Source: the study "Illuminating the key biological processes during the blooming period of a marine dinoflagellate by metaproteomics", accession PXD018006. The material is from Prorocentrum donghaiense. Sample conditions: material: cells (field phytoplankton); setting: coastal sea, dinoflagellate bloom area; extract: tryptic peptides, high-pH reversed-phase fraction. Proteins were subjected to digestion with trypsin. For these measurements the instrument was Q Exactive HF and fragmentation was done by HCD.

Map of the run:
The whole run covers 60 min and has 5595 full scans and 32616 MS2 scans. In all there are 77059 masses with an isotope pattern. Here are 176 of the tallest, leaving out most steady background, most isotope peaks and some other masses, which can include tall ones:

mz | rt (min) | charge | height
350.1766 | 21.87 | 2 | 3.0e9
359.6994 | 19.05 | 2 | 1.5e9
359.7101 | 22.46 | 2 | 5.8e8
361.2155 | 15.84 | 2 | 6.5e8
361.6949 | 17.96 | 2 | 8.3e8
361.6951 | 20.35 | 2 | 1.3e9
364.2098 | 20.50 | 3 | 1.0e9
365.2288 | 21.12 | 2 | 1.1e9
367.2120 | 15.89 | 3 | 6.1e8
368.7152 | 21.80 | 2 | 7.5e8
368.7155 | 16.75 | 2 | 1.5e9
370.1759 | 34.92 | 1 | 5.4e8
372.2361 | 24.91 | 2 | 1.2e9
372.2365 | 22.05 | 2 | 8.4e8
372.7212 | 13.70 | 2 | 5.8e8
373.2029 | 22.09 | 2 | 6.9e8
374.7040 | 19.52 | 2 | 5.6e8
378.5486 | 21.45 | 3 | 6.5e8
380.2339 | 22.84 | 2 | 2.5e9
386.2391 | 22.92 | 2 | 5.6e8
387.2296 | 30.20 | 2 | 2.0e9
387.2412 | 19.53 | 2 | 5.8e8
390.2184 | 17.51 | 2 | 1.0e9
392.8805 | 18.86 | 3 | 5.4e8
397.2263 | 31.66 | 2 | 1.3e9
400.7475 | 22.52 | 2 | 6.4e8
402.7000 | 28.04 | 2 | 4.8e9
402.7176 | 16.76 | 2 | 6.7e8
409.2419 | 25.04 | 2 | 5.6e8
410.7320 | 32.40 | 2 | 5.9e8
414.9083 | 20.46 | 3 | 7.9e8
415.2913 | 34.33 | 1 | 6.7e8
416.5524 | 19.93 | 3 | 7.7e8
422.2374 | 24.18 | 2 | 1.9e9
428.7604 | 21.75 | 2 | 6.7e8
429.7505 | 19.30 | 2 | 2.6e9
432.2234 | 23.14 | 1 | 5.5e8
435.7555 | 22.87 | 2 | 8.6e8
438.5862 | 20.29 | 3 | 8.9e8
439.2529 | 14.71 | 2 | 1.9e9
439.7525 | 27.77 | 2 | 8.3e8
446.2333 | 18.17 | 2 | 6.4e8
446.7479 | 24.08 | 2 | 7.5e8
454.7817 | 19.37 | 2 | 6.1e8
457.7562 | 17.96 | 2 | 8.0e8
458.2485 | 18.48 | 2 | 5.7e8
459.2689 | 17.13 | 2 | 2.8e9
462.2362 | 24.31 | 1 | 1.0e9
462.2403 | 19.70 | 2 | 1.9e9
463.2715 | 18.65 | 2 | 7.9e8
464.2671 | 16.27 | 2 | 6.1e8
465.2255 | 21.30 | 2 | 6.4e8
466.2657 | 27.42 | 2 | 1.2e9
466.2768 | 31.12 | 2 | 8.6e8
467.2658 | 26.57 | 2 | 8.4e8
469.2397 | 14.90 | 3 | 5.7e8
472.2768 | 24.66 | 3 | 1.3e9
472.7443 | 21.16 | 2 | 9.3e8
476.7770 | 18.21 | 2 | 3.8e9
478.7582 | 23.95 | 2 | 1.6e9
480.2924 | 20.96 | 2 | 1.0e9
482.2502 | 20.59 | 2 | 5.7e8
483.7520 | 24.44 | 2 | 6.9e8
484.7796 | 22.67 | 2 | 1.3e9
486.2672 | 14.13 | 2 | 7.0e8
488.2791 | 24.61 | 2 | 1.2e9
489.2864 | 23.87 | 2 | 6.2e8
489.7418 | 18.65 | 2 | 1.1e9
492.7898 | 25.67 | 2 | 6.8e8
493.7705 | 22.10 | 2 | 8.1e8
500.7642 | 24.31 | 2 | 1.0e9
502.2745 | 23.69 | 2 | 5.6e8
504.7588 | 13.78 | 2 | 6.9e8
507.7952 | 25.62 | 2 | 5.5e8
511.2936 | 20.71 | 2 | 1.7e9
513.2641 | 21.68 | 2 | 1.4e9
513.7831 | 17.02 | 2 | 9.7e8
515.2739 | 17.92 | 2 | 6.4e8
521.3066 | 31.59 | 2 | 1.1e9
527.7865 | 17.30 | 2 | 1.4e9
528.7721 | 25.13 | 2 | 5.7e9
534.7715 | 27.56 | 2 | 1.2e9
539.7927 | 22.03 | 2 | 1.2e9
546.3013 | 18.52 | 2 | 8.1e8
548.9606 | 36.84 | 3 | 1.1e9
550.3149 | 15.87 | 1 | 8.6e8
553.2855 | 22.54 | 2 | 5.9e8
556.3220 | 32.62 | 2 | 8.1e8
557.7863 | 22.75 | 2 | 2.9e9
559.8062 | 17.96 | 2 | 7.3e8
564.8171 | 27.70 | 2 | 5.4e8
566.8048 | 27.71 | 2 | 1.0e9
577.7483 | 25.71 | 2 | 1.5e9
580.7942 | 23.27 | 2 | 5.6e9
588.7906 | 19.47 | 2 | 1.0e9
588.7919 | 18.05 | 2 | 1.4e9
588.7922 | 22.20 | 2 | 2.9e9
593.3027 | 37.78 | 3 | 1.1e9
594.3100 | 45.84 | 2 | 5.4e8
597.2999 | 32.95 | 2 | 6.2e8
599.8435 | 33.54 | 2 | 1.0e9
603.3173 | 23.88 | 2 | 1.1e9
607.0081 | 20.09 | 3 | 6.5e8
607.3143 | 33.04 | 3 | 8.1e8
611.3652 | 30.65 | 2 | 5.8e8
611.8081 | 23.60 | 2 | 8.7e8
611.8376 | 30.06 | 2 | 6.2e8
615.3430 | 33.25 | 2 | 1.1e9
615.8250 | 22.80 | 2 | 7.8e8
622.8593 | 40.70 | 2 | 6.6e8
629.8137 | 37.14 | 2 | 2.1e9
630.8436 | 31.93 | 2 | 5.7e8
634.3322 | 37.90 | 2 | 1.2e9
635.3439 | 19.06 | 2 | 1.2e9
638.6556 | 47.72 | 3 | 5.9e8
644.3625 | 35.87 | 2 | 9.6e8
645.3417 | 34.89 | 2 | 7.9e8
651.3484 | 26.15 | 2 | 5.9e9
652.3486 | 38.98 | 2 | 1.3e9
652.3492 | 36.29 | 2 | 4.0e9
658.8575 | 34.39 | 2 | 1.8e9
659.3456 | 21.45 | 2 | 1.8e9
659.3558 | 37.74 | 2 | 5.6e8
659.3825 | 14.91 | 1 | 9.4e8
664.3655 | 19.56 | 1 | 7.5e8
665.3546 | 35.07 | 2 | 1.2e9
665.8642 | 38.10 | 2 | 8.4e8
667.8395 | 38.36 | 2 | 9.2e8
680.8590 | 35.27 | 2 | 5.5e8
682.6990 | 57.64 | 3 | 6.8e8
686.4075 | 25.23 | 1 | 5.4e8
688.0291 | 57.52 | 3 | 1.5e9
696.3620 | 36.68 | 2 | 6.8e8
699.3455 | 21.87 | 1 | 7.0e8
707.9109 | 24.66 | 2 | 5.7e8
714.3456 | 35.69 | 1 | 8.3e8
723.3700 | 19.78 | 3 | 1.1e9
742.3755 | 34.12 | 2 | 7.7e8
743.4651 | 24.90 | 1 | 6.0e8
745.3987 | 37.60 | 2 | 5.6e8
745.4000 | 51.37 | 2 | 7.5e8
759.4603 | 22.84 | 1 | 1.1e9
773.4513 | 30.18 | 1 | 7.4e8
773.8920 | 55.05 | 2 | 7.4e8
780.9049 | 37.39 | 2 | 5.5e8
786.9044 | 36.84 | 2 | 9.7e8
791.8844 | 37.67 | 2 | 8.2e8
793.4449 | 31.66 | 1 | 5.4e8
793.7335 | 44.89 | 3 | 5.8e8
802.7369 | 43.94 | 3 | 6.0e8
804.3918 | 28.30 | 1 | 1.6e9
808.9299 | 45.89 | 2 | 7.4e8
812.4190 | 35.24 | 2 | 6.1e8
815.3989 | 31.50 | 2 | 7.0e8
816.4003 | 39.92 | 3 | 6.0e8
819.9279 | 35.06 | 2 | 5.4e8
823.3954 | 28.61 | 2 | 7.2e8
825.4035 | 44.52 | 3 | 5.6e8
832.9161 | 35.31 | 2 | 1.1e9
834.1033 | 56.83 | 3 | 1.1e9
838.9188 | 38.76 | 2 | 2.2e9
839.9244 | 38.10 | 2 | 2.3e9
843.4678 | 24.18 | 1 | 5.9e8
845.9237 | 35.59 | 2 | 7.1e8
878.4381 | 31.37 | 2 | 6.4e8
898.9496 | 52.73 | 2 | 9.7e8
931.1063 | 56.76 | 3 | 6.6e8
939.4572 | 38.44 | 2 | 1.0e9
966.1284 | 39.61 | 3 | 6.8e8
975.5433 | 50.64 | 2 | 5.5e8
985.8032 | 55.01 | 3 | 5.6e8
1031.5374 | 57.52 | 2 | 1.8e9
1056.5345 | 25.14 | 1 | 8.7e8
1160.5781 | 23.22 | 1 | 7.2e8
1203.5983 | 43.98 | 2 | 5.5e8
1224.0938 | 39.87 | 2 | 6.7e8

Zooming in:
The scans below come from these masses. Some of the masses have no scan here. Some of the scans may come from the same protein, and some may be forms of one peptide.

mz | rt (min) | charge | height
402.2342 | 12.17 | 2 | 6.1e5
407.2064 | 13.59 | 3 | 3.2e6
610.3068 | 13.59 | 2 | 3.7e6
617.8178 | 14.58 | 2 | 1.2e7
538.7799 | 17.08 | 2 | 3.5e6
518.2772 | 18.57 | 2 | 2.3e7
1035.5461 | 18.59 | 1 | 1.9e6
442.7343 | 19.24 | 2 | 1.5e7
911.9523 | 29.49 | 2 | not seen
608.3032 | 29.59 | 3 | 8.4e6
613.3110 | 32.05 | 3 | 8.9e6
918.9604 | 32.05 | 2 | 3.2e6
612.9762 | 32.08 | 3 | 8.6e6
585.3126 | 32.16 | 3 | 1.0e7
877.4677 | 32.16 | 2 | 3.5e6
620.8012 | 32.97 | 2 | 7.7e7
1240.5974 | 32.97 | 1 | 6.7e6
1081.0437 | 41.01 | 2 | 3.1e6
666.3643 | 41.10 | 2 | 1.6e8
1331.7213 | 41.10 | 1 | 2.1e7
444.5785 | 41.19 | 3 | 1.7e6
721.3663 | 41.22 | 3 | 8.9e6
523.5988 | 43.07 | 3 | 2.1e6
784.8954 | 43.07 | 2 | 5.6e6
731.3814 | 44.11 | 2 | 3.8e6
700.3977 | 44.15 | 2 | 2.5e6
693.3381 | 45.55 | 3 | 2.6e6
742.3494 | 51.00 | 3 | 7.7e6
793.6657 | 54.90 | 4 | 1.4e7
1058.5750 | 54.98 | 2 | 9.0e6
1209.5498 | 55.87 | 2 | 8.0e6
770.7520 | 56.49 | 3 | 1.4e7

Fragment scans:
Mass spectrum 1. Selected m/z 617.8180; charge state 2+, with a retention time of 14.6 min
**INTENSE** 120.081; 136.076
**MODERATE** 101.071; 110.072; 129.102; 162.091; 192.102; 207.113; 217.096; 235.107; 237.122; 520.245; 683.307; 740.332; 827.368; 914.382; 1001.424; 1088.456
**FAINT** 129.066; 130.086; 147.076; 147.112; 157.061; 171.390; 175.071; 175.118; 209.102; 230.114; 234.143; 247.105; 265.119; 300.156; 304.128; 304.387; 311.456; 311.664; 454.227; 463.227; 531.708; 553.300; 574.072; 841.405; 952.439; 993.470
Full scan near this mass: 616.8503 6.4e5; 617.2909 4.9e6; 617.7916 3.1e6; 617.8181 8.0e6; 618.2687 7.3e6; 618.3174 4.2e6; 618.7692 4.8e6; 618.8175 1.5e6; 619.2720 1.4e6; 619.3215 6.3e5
Marked peaks: none made
Candidate: unassigned
Part of the spectrum fits: FSSSSGYGGGSSR, 2+, precursor 618.27. Ions: y1 (175.118) | b2 (235.107) | y5 (463.227) | y6 (520.245) | y7 (683.307) | y8 (740.332) | y9 (827.368) | y11 (1001.424) | y12 (1088.456)

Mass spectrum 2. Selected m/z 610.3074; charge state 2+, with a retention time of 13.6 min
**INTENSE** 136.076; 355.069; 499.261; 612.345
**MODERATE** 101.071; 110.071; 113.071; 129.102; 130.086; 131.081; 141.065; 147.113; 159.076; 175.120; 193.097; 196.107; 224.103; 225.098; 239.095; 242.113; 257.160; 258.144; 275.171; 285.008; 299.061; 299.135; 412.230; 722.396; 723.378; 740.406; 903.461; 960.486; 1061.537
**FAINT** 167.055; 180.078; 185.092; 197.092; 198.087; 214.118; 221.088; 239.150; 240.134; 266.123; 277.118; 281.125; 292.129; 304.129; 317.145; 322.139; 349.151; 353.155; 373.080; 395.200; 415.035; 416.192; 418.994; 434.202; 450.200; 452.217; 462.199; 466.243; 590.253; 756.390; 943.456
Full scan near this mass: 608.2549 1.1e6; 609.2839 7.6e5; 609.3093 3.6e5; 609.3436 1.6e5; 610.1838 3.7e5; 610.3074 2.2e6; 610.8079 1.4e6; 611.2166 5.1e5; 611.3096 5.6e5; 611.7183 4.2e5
Marked peaks: imm. Q (101.071) | imm. H (110.071) | y1-H2O (129.102) | y1-NH3 (130.086) | a2 (131.081) | imm. Y (136.076) | b2-H2O (141.065) | y1 (147.113) | b2 (159.076) | int(SH) (225.098) | b3-H2O (242.113) | y2-H2O (257.160) | y2-NH3 (258.144) | int(HQ) (266.123) | y2 (275.171) | int(YQ) (292.129) | b4-H2O (299.135) | int(TGY-H2O) (304.129) | b4 (317.145) | int(TGY) (322.139) | int(GYQ) (349.151) | int(SHQ) (353.155) | y3-NH3 (395.200) | y3 (412.230) | int(TGYQ) (450.200) | b5-H2O (462.199) | int(QISH) (466.243) | y4 (499.261) | b6-H2O (590.253) | y5 (612.345) | y6-H2O (722.396) | y6-NH3 (723.378) | y6 (740.406) | y7 (903.461) | y8-NH3 (943.456) | y8 (960.486) | y9 (1061.537)
Candidate: GTTGYQISHQK
Probability: 99%
Could also be: none
From: Uncharacterized protein (PCOR1329_LOCUS65953, A0ABN9WG47, Prorocentrum cordatum)

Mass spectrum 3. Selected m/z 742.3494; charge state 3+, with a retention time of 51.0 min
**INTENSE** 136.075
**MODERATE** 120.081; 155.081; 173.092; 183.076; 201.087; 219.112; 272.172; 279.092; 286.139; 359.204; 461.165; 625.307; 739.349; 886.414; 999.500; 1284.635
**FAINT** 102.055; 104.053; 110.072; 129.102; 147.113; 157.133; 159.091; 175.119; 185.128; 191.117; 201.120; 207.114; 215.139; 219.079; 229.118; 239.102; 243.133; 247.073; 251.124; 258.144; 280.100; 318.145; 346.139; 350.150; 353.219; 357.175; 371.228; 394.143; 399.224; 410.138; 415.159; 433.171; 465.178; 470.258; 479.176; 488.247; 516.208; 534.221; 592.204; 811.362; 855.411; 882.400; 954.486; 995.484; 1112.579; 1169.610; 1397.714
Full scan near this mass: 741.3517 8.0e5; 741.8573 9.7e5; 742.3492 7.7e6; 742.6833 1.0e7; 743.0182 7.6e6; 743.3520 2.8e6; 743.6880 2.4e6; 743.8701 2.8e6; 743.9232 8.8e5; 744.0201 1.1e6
Marked peaks: none made
Candidate: none found

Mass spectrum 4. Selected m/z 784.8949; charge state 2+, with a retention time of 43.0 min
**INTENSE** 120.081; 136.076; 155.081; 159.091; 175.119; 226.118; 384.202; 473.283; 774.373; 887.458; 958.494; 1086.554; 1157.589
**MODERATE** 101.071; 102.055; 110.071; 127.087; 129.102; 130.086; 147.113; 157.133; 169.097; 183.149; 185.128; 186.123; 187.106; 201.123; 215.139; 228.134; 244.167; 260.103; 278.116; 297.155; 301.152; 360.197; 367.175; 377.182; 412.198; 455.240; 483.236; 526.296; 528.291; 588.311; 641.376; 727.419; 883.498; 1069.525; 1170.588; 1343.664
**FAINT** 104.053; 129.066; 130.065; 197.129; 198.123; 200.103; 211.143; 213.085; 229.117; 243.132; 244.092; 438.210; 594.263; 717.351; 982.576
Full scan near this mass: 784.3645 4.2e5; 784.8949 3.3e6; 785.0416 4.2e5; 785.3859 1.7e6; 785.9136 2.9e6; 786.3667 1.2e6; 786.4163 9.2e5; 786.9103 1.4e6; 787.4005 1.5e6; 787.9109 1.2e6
Marked peaks: imm. Q (101.071) | imm. E (102.055) | a2 (127.087) | b2 (155.081) | int(AL-CO) (157.133) | imm. W (159.091) | int(PA) (169.097) | y1 (175.119) | int(AL) (185.128) | a3 (198.123) | int(AQ) (200.103) | int(DL-CO) (201.123) | b3 (226.118) | int(DL) (229.117) | y3 (360.197) | a4 (384.202) | b4 (412.198) | a5 (455.240) | y4 (473.283) | b5 (483.236) | y5 (588.311) | b6-NH3 (594.263) | y6 (717.351) | y7 (774.373) | y8 (887.458) | y9 (958.494) | y10-NH3 (1069.525) | y10 (1086.554) | y11 (1157.589) | y12 (1343.664)
Candidate: GPAWAQALGEDLGQR
Probability: 99%
Could also be: none
From: Ubiquitinyl hydrolase 1 (PCOR1329_LOCUS58402, A0ABN9VIN7, Prorocentrum cordatum)

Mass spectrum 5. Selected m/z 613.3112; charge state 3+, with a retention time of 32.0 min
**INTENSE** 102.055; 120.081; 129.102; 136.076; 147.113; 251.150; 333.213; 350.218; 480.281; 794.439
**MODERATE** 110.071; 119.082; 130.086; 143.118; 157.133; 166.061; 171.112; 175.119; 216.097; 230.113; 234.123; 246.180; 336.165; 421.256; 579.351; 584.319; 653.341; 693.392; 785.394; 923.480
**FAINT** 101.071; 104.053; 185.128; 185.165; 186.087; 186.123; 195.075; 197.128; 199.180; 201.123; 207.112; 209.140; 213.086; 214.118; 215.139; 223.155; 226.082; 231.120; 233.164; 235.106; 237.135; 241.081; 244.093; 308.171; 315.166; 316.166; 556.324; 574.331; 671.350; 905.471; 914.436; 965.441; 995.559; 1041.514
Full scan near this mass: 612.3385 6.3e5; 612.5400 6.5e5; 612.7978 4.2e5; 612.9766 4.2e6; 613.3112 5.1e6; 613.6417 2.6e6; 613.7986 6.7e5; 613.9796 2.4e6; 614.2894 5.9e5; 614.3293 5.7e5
Marked peaks: imm. E (102.055) | imm. H (110.071) | imm. F (120.081) | y1-H2O (129.102) | y1-NH3 (130.086) | imm. Y (136.076) | int(VA-CO) (143.118) | y1 (147.113) | int(VA) (171.112) | int(NV-CO) (186.123) | int(AY-CO) (207.112) | int(HV-CO) (209.140) | int(NV) (214.118) | int(TN) (216.097) | a2 (223.155) | int(NE-H2O) (226.082) | int(AY) (235.106) | int(HV) (237.135) | int(NE) (244.093) | y2 (246.180) | b2 (251.150) | int(HVA) (308.171) | int(TNV) (315.166) | y3 (333.213) | b3 (350.218) | b4 (421.256) | y4 (480.281) | a5 (556.324) | y5 (579.351) | b5 (584.319) | b6-H2O (653.341) | b6 (671.350) | y6 (693.392) | b7 (785.394) | y7 (794.439) | y8-H2O (905.471) | b8 (914.436) | y8 (923.480)
Candidate: IHVAYSNEETNVFSVK via the M+1 peak
Probability: 99%
Could also be: none
From: Cystatin domain-containing protein (PCOR1329_LOCUS67527, A0ABN9WLL3, Prorocentrum cordatum)

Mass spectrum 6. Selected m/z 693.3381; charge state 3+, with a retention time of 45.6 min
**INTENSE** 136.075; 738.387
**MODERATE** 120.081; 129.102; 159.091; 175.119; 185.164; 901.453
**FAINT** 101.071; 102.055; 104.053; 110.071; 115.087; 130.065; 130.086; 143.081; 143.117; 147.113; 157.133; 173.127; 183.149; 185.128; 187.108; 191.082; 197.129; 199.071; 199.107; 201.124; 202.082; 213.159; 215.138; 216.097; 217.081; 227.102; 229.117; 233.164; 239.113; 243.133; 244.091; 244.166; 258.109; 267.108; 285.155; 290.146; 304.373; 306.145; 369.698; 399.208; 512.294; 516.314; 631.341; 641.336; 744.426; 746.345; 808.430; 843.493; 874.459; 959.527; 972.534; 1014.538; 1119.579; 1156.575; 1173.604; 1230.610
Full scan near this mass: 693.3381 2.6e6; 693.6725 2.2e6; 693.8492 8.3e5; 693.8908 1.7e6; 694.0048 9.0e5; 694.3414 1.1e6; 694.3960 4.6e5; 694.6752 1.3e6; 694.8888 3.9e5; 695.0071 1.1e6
Marked peaks: none made
Candidate: no reliable match

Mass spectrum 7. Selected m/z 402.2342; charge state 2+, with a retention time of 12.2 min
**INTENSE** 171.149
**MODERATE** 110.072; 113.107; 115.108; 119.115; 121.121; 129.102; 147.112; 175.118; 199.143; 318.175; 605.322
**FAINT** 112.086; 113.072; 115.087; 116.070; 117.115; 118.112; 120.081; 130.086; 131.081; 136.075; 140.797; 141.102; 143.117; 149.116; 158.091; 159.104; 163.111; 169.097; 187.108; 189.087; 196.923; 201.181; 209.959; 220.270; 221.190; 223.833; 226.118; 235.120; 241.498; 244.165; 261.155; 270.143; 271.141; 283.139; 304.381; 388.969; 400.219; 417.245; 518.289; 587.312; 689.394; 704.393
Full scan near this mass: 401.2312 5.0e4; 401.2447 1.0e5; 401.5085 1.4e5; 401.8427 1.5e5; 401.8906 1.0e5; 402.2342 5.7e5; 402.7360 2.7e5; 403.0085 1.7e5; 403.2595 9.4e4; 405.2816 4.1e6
Marked peaks: y1-H2O (129.102) | y1-NH3 (130.086) | y1 (147.112) | int(VS-H2O) (169.097) | a2 (171.149) | int(VS) (187.108) | int(ST) (189.087) | b2 (199.143) | y2 (261.155) | int(VGN) (271.141) | y3 (318.175) | y4-NH3 (400.219) | y4 (417.245) | y5 (518.289) | y6-H2O (587.312) | y6 (605.322) | y7 (704.393)
Candidate: VVSTVGNK
Probability: 99%
Could also be: none
From: Uncharacterized protein (PCOR1329_LOCUS65953, A0ABN9WG47, Prorocentrum cordatum)

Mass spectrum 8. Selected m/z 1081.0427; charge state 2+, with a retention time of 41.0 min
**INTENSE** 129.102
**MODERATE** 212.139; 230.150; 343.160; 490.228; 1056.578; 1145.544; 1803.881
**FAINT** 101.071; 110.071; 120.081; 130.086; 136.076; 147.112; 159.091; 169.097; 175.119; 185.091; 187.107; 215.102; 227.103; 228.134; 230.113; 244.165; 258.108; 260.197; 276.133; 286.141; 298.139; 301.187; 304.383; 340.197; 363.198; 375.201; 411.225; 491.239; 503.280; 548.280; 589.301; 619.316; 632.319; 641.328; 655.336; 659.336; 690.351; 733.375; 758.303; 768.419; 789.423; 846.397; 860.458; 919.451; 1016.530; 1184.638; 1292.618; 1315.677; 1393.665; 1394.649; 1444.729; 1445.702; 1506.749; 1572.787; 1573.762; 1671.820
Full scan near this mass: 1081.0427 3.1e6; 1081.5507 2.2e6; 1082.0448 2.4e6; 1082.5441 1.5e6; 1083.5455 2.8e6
Marked peaks: a2 (101.071) | imm. F (120.081) | y1-H2O (129.102) | y1-NH3 (130.086) | y1 (147.112) | imm. W (159.091) | b3 (230.113) | y2 (260.197) | int(PAE) (298.139) | int(ATK) (301.187) | b4-H2O (340.197) | int(PAEI) (411.225) | y4 (503.280) | y5 (632.319) | b7 (655.336) | int(PAEITF) (659.336) | y6 (733.375) | int(PEWTED) (758.303) | b8 (768.419) | y7 (919.451) | b10 (1016.530) | y9 (1145.544) | y10 (1292.618) | y11 (1393.665) | y12 (1506.749) | y15 (1803.881)
Candidate: GATKPAEITFPEWTEDQLK
Probability: 99%
Could also be: none
From: peptidylprolyl isomerase (PCOR1329_LOCUS60038, A0ABN9VSE2, Prorocentrum cordatum)

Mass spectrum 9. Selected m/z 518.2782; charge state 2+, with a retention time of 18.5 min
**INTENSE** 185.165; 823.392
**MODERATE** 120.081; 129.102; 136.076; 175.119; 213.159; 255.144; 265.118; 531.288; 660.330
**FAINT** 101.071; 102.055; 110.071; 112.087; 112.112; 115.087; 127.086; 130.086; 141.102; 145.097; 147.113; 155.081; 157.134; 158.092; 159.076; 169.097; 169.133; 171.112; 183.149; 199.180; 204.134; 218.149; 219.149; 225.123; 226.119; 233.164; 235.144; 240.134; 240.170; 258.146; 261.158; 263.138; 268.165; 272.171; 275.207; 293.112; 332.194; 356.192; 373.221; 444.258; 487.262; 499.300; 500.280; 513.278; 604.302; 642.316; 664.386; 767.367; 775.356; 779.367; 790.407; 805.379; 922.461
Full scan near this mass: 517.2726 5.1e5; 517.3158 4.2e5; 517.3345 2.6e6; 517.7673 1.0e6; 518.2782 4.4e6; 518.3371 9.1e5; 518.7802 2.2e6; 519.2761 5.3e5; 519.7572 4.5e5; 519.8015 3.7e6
Marked peaks: imm. E (102.055) | imm. R-NH3 (112.087) | imm. Y (136.076) | y1-NH3 (158.092) | int(SA) (159.076) | y1 (175.119) | a2 (185.165) | b2 (213.159) | int(VY-CO) (235.144) | y2-NH3 (255.144) | int(VY) (263.138) | int(YE-CO) (265.118) | y2 (272.171) | int(YE) (293.112) | y3-NH3 (356.192) | y3 (373.221) | y4 (444.258) | y5-H2O (513.278) | y5 (531.288) | y6-H2O (642.316) | y6 (660.330) | y7-H2O (805.379) | y7 (823.392) | y8 (922.461)
Candidate: IVYESATPR
Probability: 99%
Could also be: none
From: Uncharacterized protein (PCOR1329_LOCUS60999, A0ABN9VT78, Prorocentrum cordatum)

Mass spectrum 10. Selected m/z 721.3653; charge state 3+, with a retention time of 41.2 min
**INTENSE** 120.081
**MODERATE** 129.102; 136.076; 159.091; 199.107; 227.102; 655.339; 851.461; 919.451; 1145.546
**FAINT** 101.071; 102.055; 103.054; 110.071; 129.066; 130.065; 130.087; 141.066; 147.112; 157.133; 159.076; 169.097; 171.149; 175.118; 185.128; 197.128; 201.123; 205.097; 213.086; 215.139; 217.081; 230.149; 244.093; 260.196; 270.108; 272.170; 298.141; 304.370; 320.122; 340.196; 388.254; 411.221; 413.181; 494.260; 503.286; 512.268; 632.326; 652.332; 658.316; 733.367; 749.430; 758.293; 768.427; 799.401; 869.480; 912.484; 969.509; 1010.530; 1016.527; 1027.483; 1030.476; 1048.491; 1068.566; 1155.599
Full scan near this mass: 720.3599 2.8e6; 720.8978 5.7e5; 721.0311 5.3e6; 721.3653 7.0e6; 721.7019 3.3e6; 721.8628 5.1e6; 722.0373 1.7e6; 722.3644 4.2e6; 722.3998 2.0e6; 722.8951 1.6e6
Marked peaks: a2 (101.071) | imm. E (102.055) | imm. F (120.081) | b2 (129.066) | y1-H2O (129.102) | y1-NH3 (130.087) | y1 (147.112) | imm. W (159.091) | int(PA) (169.097) | int(IT-H2O) (197.128) | int(PE-CO) (199.107) | int(IT) (215.139) | int(PE) (227.102) | int(TK) (230.149) | int(DQ) (244.093) | y2 (260.196) | int(PAE) (298.141) | b4-H2O (340.196) | y3 (388.254) | int(PAEI) (411.221) | int(PEW) (413.181) | y4 (503.286) | int(PAEIT) (512.268) | y5 (632.326) | b7 (655.339) | y6 (733.367) | int(PEWTED) (758.293) | b8 (768.427) | b9-H2O (851.461) | b9 (869.480) | y7 (919.451) | b10 (1016.527) | y8-H2O (1030.476) | y8 (1048.491) | y9 (1145.546)
Candidate: GATKPAEITFPEWTEDQLK via the M+1 peak
Probability: 99%
Could also be: none
From: peptidylprolyl isomerase (PCOR1329_LOCUS60038, A0ABN9VSE2, Prorocentrum cordatum)

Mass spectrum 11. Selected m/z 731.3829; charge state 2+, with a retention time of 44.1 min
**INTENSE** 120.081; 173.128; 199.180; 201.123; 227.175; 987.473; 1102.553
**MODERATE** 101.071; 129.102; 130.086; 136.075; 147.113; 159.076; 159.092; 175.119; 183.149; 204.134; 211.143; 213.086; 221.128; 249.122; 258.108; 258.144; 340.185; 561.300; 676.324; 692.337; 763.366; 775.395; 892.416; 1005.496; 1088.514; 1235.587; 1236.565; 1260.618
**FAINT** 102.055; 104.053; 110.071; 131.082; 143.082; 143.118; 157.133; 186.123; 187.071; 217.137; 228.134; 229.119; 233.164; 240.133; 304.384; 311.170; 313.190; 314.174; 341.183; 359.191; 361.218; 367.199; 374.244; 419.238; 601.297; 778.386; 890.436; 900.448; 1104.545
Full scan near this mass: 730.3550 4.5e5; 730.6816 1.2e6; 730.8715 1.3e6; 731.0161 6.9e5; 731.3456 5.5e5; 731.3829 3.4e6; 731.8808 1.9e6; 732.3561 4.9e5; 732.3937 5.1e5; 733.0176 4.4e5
Marked peaks: imm. F (120.081) | y1 (175.119) | a2 (199.180) | b2 (227.175) | b3 (374.244) | y5 (561.300) | y6 (676.324) | y7 (775.395) | y9 (987.473) | y10 (1088.514) | y11 (1235.587)
Candidate: LLFTPDVDITGDR
Probability: 99%
Could also be: none
From: Uncharacterized protein (PCOR1329_LOCUS82227, A0ABN9Y3M0, Prorocentrum cordatum)

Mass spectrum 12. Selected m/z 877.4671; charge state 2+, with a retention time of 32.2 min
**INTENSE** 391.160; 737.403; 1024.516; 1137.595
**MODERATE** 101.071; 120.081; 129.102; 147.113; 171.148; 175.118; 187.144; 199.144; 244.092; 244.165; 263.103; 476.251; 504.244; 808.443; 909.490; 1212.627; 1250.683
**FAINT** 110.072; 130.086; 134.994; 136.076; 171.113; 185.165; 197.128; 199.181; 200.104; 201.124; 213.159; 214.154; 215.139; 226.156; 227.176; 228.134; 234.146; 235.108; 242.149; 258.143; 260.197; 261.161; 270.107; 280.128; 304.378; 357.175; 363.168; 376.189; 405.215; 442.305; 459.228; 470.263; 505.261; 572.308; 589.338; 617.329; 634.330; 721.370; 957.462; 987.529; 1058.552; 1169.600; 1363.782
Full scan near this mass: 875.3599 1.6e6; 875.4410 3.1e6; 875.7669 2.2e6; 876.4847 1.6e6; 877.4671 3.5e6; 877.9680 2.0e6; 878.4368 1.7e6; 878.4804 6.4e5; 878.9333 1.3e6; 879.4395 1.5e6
Marked peaks: imm. Q (101.071) | imm. H (110.072) | imm. F (120.081) | int(AV) (171.113) | y1 (175.118) | int(II-CO) (199.181) | int(QI-CO) (214.154) | int(II) (227.176) | a2 (235.108) | int(QI) (242.149) | int(DQ) (244.092) | b2 (263.103) | int(DQI) (357.175) | a3 (363.168) | b3 (391.160) | int(DQII) (470.263) | a4 (476.251) | b4 (504.244) | b5 (617.329) | y7 (737.403) | y8 (808.443) | y9 (909.490) | y10 (1024.516) | y11 (1137.595) | y12 (1250.683)
Candidate: FDQIIIDTAPTGHAVR
Probability: 99%
Could also be: none
From: AAA+ ATPase domain-containing protein (PCOR1329_LOCUS37376, A0ABN9TB58, Prorocentrum cordatum)

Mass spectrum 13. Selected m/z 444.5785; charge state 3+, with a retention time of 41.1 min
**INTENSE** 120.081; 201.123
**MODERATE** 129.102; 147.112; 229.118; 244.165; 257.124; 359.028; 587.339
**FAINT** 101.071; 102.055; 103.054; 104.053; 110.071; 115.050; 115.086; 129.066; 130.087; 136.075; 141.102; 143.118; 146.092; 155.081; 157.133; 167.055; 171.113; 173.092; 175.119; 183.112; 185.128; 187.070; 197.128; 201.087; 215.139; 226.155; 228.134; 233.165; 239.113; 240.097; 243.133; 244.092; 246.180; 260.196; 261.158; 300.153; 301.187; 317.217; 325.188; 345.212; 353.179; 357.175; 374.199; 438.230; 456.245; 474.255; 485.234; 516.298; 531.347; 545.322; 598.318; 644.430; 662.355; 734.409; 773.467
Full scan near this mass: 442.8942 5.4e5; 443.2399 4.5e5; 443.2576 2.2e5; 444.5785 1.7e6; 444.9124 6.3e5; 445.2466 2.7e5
Marked peaks: imm. Q (101.071) | imm. E (102.055) | imm. F (120.081) | y1-H2O (129.102) | y1-NH3 (130.087) | y1 (147.112) | a2 (201.123) | int(IE-CO) (215.139) | y2-H2O (226.155) | b2 (229.118) | int(IF-CO) (233.165) | int(IE) (243.133) | y2 (244.165) | int(QQ) (257.124) | int(IF) (261.158) | y3 (345.212) | b3 (357.175) | y4-H2O (456.245) | y4 (474.255) | b4 (485.234) | y5 (587.339) | b5 (598.318) | y6 (734.409)
Candidate: DIQQIFIETPK
Probability: 99%
Could also be: none
From: a variant or close relative of RNA helicase (PCOR1329_LOCUS55452, A0ABN9V7N2, Prorocentrum cordatum)

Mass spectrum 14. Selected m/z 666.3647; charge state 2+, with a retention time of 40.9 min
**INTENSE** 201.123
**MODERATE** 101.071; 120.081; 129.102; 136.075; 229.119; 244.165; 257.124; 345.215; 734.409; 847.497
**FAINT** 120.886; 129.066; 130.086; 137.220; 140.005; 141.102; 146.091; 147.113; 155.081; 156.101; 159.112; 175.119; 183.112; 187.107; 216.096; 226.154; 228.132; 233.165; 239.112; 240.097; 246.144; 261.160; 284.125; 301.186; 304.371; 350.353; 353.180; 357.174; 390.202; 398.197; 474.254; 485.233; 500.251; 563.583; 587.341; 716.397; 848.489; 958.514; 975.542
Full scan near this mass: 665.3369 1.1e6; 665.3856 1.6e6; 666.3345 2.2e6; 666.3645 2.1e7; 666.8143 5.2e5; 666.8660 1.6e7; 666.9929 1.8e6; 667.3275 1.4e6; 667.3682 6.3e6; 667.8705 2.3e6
The same neutral mass as scan 13, in a different charge state and at about the same time. Shared peaks include that scan's b3, b4, y1, y2, y3, y4, y5 and y6.
Marked peaks: imm. Q (101.071) | imm. F (120.081) | y1-H2O (129.102) | y1-NH3 (130.086) | y1 (147.113) | a2 (201.123) | y2-H2O (226.154) | b2 (229.119) | int(IF-CO) (233.165) | y2 (244.165) | int(QQ) (257.124) | int(IF) (261.160) | y3 (345.215) | b3 (357.174) | int(FIE) (390.202) | y4 (474.254) | b4 (485.233) | y5 (587.341) | y6-H2O (716.397) | y6 (734.409) | y7 (847.497) | y8-NH3 (958.514) | y8 (975.542)
Candidate: DIQQIFIETPK
Probability: 99%
Could also be: none
From: a variant or close relative of RNA helicase (PCOR1329_LOCUS55452, A0ABN9V7N2, Prorocentrum cordatum)

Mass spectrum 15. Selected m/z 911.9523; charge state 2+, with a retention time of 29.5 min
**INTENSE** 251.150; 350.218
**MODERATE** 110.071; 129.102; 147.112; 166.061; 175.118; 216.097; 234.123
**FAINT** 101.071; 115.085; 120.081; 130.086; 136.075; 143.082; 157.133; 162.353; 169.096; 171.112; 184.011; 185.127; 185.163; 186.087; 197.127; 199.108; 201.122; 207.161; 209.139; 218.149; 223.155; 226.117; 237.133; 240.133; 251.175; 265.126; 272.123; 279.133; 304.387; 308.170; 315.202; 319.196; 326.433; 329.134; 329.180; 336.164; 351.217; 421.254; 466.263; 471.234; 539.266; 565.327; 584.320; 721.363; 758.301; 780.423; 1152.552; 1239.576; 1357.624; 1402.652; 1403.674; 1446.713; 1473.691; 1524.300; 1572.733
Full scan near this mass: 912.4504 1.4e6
Marked peaks: imm. H (110.071) | imm. F (120.081) | y1-H2O (129.102) | y1-NH3 (130.086) | imm. Y (136.075) | y1 (147.112) | int(VA) (171.112) | y2-NH3 (201.122) | int(HV-CO) (209.139) | int(TN) (216.097) | y2 (218.149) | a2 (223.155) | int(HV) (237.133) | b2 (251.150) | int(HVA) (308.170) | y3 (319.196) | b3 (350.218) | b4 (421.254) | y4 (466.263) | int(HVAY) (471.234) | y5 (565.327) | b5 (584.320) | y7 (780.423) | y10 (1152.552) | y11 (1239.576) | b12 (1357.624) | y12 (1402.652) | y13 (1473.691) | y14 (1572.733)
Candidate: IHVAYSNEETNVFTAK
Probability: 99%
Could also be: none
From: a variant or close relative of Cystatin domain-containing protein (PCOR1329_LOCUS67527, A0ABN9WLL3, Prorocentrum cordatum)

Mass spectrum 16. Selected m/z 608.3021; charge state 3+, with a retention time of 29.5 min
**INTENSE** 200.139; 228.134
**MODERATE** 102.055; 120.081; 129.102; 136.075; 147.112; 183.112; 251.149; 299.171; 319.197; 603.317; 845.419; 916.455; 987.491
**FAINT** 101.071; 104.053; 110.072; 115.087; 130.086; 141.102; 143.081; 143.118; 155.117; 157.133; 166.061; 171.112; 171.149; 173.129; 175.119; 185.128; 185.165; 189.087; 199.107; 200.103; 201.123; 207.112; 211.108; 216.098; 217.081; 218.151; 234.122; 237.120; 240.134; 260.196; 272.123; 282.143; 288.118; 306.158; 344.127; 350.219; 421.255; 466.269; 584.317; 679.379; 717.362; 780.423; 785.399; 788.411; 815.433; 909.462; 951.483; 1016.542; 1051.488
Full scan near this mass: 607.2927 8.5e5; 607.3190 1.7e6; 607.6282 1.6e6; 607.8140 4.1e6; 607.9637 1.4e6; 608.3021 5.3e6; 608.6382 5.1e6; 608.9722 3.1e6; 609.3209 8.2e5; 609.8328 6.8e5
Same neutral mass as scan 15, at another charge and at about the same time. The peaks in common include scan 15's b3, b4, b5, y1, y2, y3, y4 and y7.
Marked peaks: imm. E (102.055) | imm. H (110.072) | imm. F (120.081) | y1-H2O (129.102) | y1-NH3 (130.086) | imm. Y (136.075) | y1 (147.112) | y2-H2O (200.139) | y2-NH3 (201.123) | y2 (218.151) | b2 (251.149) | y3 (319.197) | b3 (350.219) | b4 (421.255) | y4 (466.269) | b5 (584.317) | y6 (679.379) | y7 (780.423) | b7 (785.399) | y8 (909.462)
Candidate: IHVAYSNEETNVFTAK
Probability: 99%
Could also be: none
From: a variant or close relative of Cystatin domain-containing protein (PCOR1329_LOCUS67527, A0ABN9WLL3, Prorocentrum cordatum)

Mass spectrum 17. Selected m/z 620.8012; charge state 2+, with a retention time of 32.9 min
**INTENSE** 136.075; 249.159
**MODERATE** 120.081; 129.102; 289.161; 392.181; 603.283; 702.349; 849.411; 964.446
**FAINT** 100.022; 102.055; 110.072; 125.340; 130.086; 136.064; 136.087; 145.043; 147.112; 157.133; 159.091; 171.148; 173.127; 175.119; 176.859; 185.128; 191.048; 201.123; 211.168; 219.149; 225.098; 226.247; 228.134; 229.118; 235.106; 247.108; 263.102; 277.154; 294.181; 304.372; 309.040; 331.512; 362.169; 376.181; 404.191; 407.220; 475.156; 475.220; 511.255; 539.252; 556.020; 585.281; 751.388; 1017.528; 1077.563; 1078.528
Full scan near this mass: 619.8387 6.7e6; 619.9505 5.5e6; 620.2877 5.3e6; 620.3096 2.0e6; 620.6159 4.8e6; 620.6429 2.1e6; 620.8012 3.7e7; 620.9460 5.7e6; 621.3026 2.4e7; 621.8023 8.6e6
Marked peaks: imm. F (120.081) | imm. Y (136.075) | y1 (175.119) | int(LD-CO) (201.123) | int(VQ) (228.134) | int(LD) (229.118) | int(DF-CO) (235.106) | a2 (249.159) | int(DF) (263.102) | b2 (277.154) | y3 (289.161) | int(DFV) (362.169) | b3 (392.181) | y4 (404.191) | y5 (475.220) | a4 (511.255) | b4 (539.252) | y6 (603.283) | y7 (702.349) | y8 (849.411) | y9 (964.446)
Candidate: YLDFVQAN[+0.9840]GGR
Probability: 99%
Could also be: none
From: Cystatin domain-containing protein (PCOR1329_LOCUS67527, A0ABN9WLL3, Prorocentrum cordatum)

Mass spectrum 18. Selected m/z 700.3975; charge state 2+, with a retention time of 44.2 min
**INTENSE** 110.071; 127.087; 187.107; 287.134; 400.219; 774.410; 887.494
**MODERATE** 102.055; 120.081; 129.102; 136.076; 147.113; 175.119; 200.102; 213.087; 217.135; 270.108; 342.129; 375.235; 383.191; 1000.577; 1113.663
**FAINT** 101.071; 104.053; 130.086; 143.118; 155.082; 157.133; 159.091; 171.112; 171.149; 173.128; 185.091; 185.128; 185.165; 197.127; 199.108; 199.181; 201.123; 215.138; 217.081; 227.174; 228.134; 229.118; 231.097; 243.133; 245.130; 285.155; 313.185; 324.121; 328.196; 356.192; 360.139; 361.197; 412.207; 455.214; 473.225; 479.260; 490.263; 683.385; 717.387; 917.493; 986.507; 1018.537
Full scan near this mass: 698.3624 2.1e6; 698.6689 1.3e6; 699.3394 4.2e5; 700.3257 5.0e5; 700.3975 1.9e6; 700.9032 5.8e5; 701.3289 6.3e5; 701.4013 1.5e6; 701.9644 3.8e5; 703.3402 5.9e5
Marked peaks: y1 (175.119) | b2-NH3 (270.108) | int(LGN) (285.155) | b2 (287.134) | y3 (375.235) | b3-NH3 (383.191) | b3 (400.219) | y4 (490.263) | y6 (717.387) | y7 (774.410) | y8 (887.494) | y9 (1000.577) | y10 (1113.663)
Candidate: [+43.0058]-DKLILGNIDSLR
Probability: 50%
Could also be: DK[+43.0058]LILGNIDSLR (40%)
Same sequence; the site is what is uncertain.
From: GDP-mannose 4,6-dehydratase (PCOR1329_LOCUS30541, A0ABN9SLA0, Prorocentrum cordatum)

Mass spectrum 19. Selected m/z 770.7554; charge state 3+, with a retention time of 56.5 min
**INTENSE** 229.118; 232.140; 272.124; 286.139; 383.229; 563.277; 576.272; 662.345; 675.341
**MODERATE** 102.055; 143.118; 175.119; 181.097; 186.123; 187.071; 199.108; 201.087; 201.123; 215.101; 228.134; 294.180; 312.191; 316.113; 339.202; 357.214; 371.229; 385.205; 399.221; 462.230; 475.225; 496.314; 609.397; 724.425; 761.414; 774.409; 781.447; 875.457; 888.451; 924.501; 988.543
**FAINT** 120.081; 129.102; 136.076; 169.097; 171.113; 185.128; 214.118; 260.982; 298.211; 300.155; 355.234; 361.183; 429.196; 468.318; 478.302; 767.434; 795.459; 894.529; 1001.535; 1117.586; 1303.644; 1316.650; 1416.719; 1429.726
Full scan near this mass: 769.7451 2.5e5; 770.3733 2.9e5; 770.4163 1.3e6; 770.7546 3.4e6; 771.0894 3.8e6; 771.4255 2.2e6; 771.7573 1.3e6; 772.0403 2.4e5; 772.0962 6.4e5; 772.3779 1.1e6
Marked peaks: imm. E (102.055) | y1 (175.119) | a2 (201.123) | b2 (229.118) | y2 (232.140) | b3 (286.139) | int(IPT-H2O) (294.180) | int(LAI) (298.211) | int(EGI) (300.155) | int(IPT) (312.191) | int(DAE) (316.113) | a4 (371.229) | int(PTLA) (383.229) | b4 (399.221) | int(LDAE) (429.196) | int(PTLAI) (496.314) | int(PTLAIL) (609.397) | y6 (662.345) | y7 (761.414) | b8 (781.447) | y8 (875.457) | b9 (894.529) | y9 (988.543) | y10 (1117.586) | y12 (1303.644) | y13 (1416.719)
Candidate: VEGIPTLAILDAELNVITTDGR
Probability: 99%
Could also be: none
From: Thioredoxin domain-containing protein (PCOR1329_LOCUS33935, A0ABN9SZ65, Prorocentrum cordatum)

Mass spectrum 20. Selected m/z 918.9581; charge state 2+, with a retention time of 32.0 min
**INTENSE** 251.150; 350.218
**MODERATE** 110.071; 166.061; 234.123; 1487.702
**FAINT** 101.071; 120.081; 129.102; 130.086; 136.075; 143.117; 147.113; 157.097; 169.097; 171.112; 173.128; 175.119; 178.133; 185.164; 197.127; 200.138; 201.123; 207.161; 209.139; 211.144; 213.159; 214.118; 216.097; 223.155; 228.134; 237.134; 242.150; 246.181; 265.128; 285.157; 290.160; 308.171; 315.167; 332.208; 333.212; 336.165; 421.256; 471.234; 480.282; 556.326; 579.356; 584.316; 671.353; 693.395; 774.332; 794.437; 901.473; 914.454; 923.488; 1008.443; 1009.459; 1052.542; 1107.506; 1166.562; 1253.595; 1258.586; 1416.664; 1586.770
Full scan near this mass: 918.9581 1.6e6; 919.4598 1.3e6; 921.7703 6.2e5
Marked peaks: imm. H (110.071) | imm. F (120.081) | y1-H2O (129.102) | y1-NH3 (130.086) | imm. Y (136.075) | int(VA-CO) (143.117) | y1 (147.113) | int(VA) (171.112) | int(HV-CO) (209.139) | int(NV) (214.118) | int(TN) (216.097) | a2 (223.155) | int(HV) (237.134) | y2 (246.181) | b2 (251.150) | int(HVA) (308.171) | int(TNV) (315.167) | b3-H2O (332.208) | y3 (333.212) | b3 (350.218) | b4 (421.256) | int(HVAY) (471.234) | y4 (480.282) | a5 (556.326) | y5 (579.356) | b5 (584.316) | b6 (671.353) | y6 (693.395) | y7 (794.437) | b8 (914.454) | y8 (923.488) | y9 (1052.542) | y10 (1166.562) | y11 (1253.595) | b11 (1258.586) | y12 (1416.664) | y13 (1487.702) | y14 (1586.770)
Candidate: IHVAYSNEETNVFSVK
Probability: 99%
Could also be: none
From: Cystatin domain-containing protein (PCOR1329_LOCUS67527, A0ABN9WLL3, Prorocentrum cordatum)

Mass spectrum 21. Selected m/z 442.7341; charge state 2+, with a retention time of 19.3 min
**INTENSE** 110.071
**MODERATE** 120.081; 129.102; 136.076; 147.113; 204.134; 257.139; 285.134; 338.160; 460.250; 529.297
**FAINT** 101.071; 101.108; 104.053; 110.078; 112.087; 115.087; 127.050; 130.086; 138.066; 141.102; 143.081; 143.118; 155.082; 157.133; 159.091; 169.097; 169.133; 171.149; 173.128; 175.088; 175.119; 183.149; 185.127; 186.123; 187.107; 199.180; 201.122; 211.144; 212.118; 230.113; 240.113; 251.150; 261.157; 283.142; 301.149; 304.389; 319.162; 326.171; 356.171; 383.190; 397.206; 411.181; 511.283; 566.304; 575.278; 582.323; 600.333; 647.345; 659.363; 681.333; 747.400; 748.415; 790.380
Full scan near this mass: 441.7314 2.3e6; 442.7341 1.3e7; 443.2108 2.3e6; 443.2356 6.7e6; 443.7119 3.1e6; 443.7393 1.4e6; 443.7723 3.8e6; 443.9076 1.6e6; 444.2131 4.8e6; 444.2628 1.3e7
Marked peaks: imm. K (101.108) | imm. H (110.071) | imm. F (120.081) | y1-H2O (129.102) | y1-NH3 (130.086) | int(AP-CO) (141.102) | y1 (147.113) | int(AP) (169.097) | int(PL-CO) (183.149) | y2-H2O (186.123) | y2-NH3 (187.107) | y2 (204.134) | int(PL) (211.144) | a2 (257.139) | b2 (285.134) | y3-H2O (301.149) | y3 (319.162) | int(PLD) (326.171) | b3-H2O (338.160) | b3 (356.171) | int(PLDG) (383.190) | int(APLD) (397.206) | y5-H2O (511.283) | y5 (529.297) | b5 (566.304) | y6-H2O (582.323) | y6 (600.333) | b6 (681.333) | y7 (747.400)
Candidate: HFAPLDGK
Probability: 99%
Could also be: none
From: Uncharacterized protein (PCOR1329_LOCUS65953, A0ABN9WG47, Prorocentrum cordatum)

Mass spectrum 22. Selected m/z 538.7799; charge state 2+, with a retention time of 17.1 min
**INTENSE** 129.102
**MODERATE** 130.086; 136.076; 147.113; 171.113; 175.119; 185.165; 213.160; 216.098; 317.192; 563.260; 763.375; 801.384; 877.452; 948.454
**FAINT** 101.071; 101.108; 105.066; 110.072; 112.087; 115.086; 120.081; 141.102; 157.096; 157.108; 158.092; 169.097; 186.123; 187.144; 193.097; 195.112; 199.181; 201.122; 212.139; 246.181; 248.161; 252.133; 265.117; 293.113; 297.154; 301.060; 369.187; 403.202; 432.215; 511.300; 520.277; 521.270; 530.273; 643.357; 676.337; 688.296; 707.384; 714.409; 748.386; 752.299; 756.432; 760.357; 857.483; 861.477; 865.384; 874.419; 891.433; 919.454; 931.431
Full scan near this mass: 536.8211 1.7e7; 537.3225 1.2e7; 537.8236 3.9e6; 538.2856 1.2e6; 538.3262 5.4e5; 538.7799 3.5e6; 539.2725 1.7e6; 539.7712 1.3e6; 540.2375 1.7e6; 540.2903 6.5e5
Marked peaks: imm. Q (101.071) | a1 (101.108) | imm. R-NH3 (112.087) | y1-H2O (157.108) | y1-NH3 (158.092) | b2-NH3 (169.097) | y1 (175.119) | b2 (186.123) | b3-NH3 (297.154) | y3 (317.192) | y4 (432.215) | y5 (563.260) | y6 (676.337) | b7 (760.357) | y7 (763.375) | y8 (891.433) | y9-NH3 (931.431) | y9 (948.454)
Candidate: KGQSIMDAAR
Probability: 99%
Could also be: none
From: Uncharacterized protein (PCOR1329_LOCUS72943, A0ABN9X2Y9, Prorocentrum cordatum)

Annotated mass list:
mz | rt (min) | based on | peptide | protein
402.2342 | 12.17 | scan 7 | VVSTVGNK | Uncharacterized protein (A0ABN9WG47)
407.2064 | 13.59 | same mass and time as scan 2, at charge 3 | GTTGYQISHQK | Uncharacterized protein (A0ABN9WG47)
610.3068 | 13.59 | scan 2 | GTTGYQISHQK | Uncharacterized protein (A0ABN9WG47)
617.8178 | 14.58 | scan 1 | no label | -
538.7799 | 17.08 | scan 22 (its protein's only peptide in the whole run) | KGQSIMDAAR | Uncharacterized protein (A0ABN9X2Y9) (rests on one peptide)
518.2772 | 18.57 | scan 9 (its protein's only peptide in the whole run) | IVYESATPR | Uncharacterized protein (A0ABN9VT78) (rests on one peptide)
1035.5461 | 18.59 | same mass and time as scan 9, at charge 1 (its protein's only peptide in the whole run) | IVYESATPR | Uncharacterized protein (A0ABN9VT78) (rests on one peptide)
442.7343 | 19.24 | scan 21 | HFAPLDGK | Uncharacterized protein (A0ABN9WG47)
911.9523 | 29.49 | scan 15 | IHVAYSNEETNVFTAK | a variant or close relative of Cystatin domain-containing protein (A0ABN9WLL3)
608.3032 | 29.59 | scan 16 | IHVAYSNEETNVFTAK | a variant or close relative of Cystatin domain-containing protein (A0ABN9WLL3)
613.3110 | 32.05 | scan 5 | IHVAYSNEETNVFSVK via the M+1 peak | Cystatin domain-containing protein (A0ABN9WLL3)
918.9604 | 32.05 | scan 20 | IHVAYSNEETNVFSVK | Cystatin domain-containing protein (A0ABN9WLL3)
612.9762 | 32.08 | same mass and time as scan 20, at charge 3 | IHVAYSNEETNVFSVK | Cystatin domain-containing protein (A0ABN9WLL3)
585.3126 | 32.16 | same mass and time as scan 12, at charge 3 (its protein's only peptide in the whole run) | FDQIIIDTAPTGHAVR | AAA+ ATPase domain-containing protein (A0ABN9TB58) (rests on one peptide)
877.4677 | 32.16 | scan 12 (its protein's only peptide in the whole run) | FDQIIIDTAPTGHAVR | AAA+ ATPase domain-containing protein (A0ABN9TB58) (rests on one peptide)
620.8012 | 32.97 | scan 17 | YLDFVQAN[+0.9840]GGR | Cystatin domain-containing protein (A0ABN9WLL3)
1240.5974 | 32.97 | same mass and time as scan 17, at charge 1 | YLDFVQAN[+0.9840]GGR | Cystatin domain-containing protein (A0ABN9WLL3)
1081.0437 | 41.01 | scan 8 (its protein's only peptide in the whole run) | GATKPAEITFPEWTEDQLK | peptidylprolyl isomerase (A0ABN9VSE2) (rests on one peptide)
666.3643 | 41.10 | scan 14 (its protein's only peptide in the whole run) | DIQQIFIETPK | a variant or close relative of RNA helicase (A0ABN9V7N2) (rests on one peptide)
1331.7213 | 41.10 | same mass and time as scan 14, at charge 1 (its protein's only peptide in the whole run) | DIQQIFIETPK | a variant or close relative of RNA helicase (A0ABN9V7N2) (rests on one peptide)
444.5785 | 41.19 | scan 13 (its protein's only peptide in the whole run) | DIQQIFIETPK | a variant or close relative of RNA helicase (A0ABN9V7N2) (rests on one peptide)
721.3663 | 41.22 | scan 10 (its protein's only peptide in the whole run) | GATKPAEITFPEWTEDQLK via the M+1 peak | peptidylprolyl isomerase (A0ABN9VSE2) (rests on one peptide)
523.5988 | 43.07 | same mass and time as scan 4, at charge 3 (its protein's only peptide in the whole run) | GPAWAQALGEDLGQR | Ubiquitinyl hydrolase 1 (A0ABN9VIN7) (rests on one peptide)
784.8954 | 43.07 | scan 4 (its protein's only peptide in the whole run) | GPAWAQALGEDLGQR | Ubiquitinyl hydrolase 1 (A0ABN9VIN7) (rests on one peptide)
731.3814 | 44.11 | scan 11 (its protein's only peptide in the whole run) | LLFTPDVDITGDR | Uncharacterized protein (A0ABN9Y3M0) (rests on one peptide)
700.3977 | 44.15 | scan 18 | [+43.0058]-DKLILGNIDSLR (site uncertain) | GDP-mannose 4,6-dehydratase (A0ABN9SLA0)
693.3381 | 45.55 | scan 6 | no label | -
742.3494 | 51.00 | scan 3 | no label | -
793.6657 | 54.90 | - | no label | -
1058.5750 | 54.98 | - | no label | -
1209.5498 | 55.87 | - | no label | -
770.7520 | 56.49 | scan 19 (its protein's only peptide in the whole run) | VEGIPTLAILDAELNVITTDGR | Thioredoxin domain-containing protein (A0ABN9SZ65) (rests on one peptide)

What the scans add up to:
- Scans 2, 7 and 21: 3 peptides of Uncharacterized protein (PCOR1329_LOCUS65953, A0ABN9WG47, Prorocentrum cordatum). These scans cover residues 324-331 and 348-366 of its 2474 residues.
- Scans 5, 15, 16, 17 and 20: 3 peptides of Cystatin domain-containing protein (PCOR1329_LOCUS67527, A0ABN9WLL3, Prorocentrum cordatum) or of its close relatives.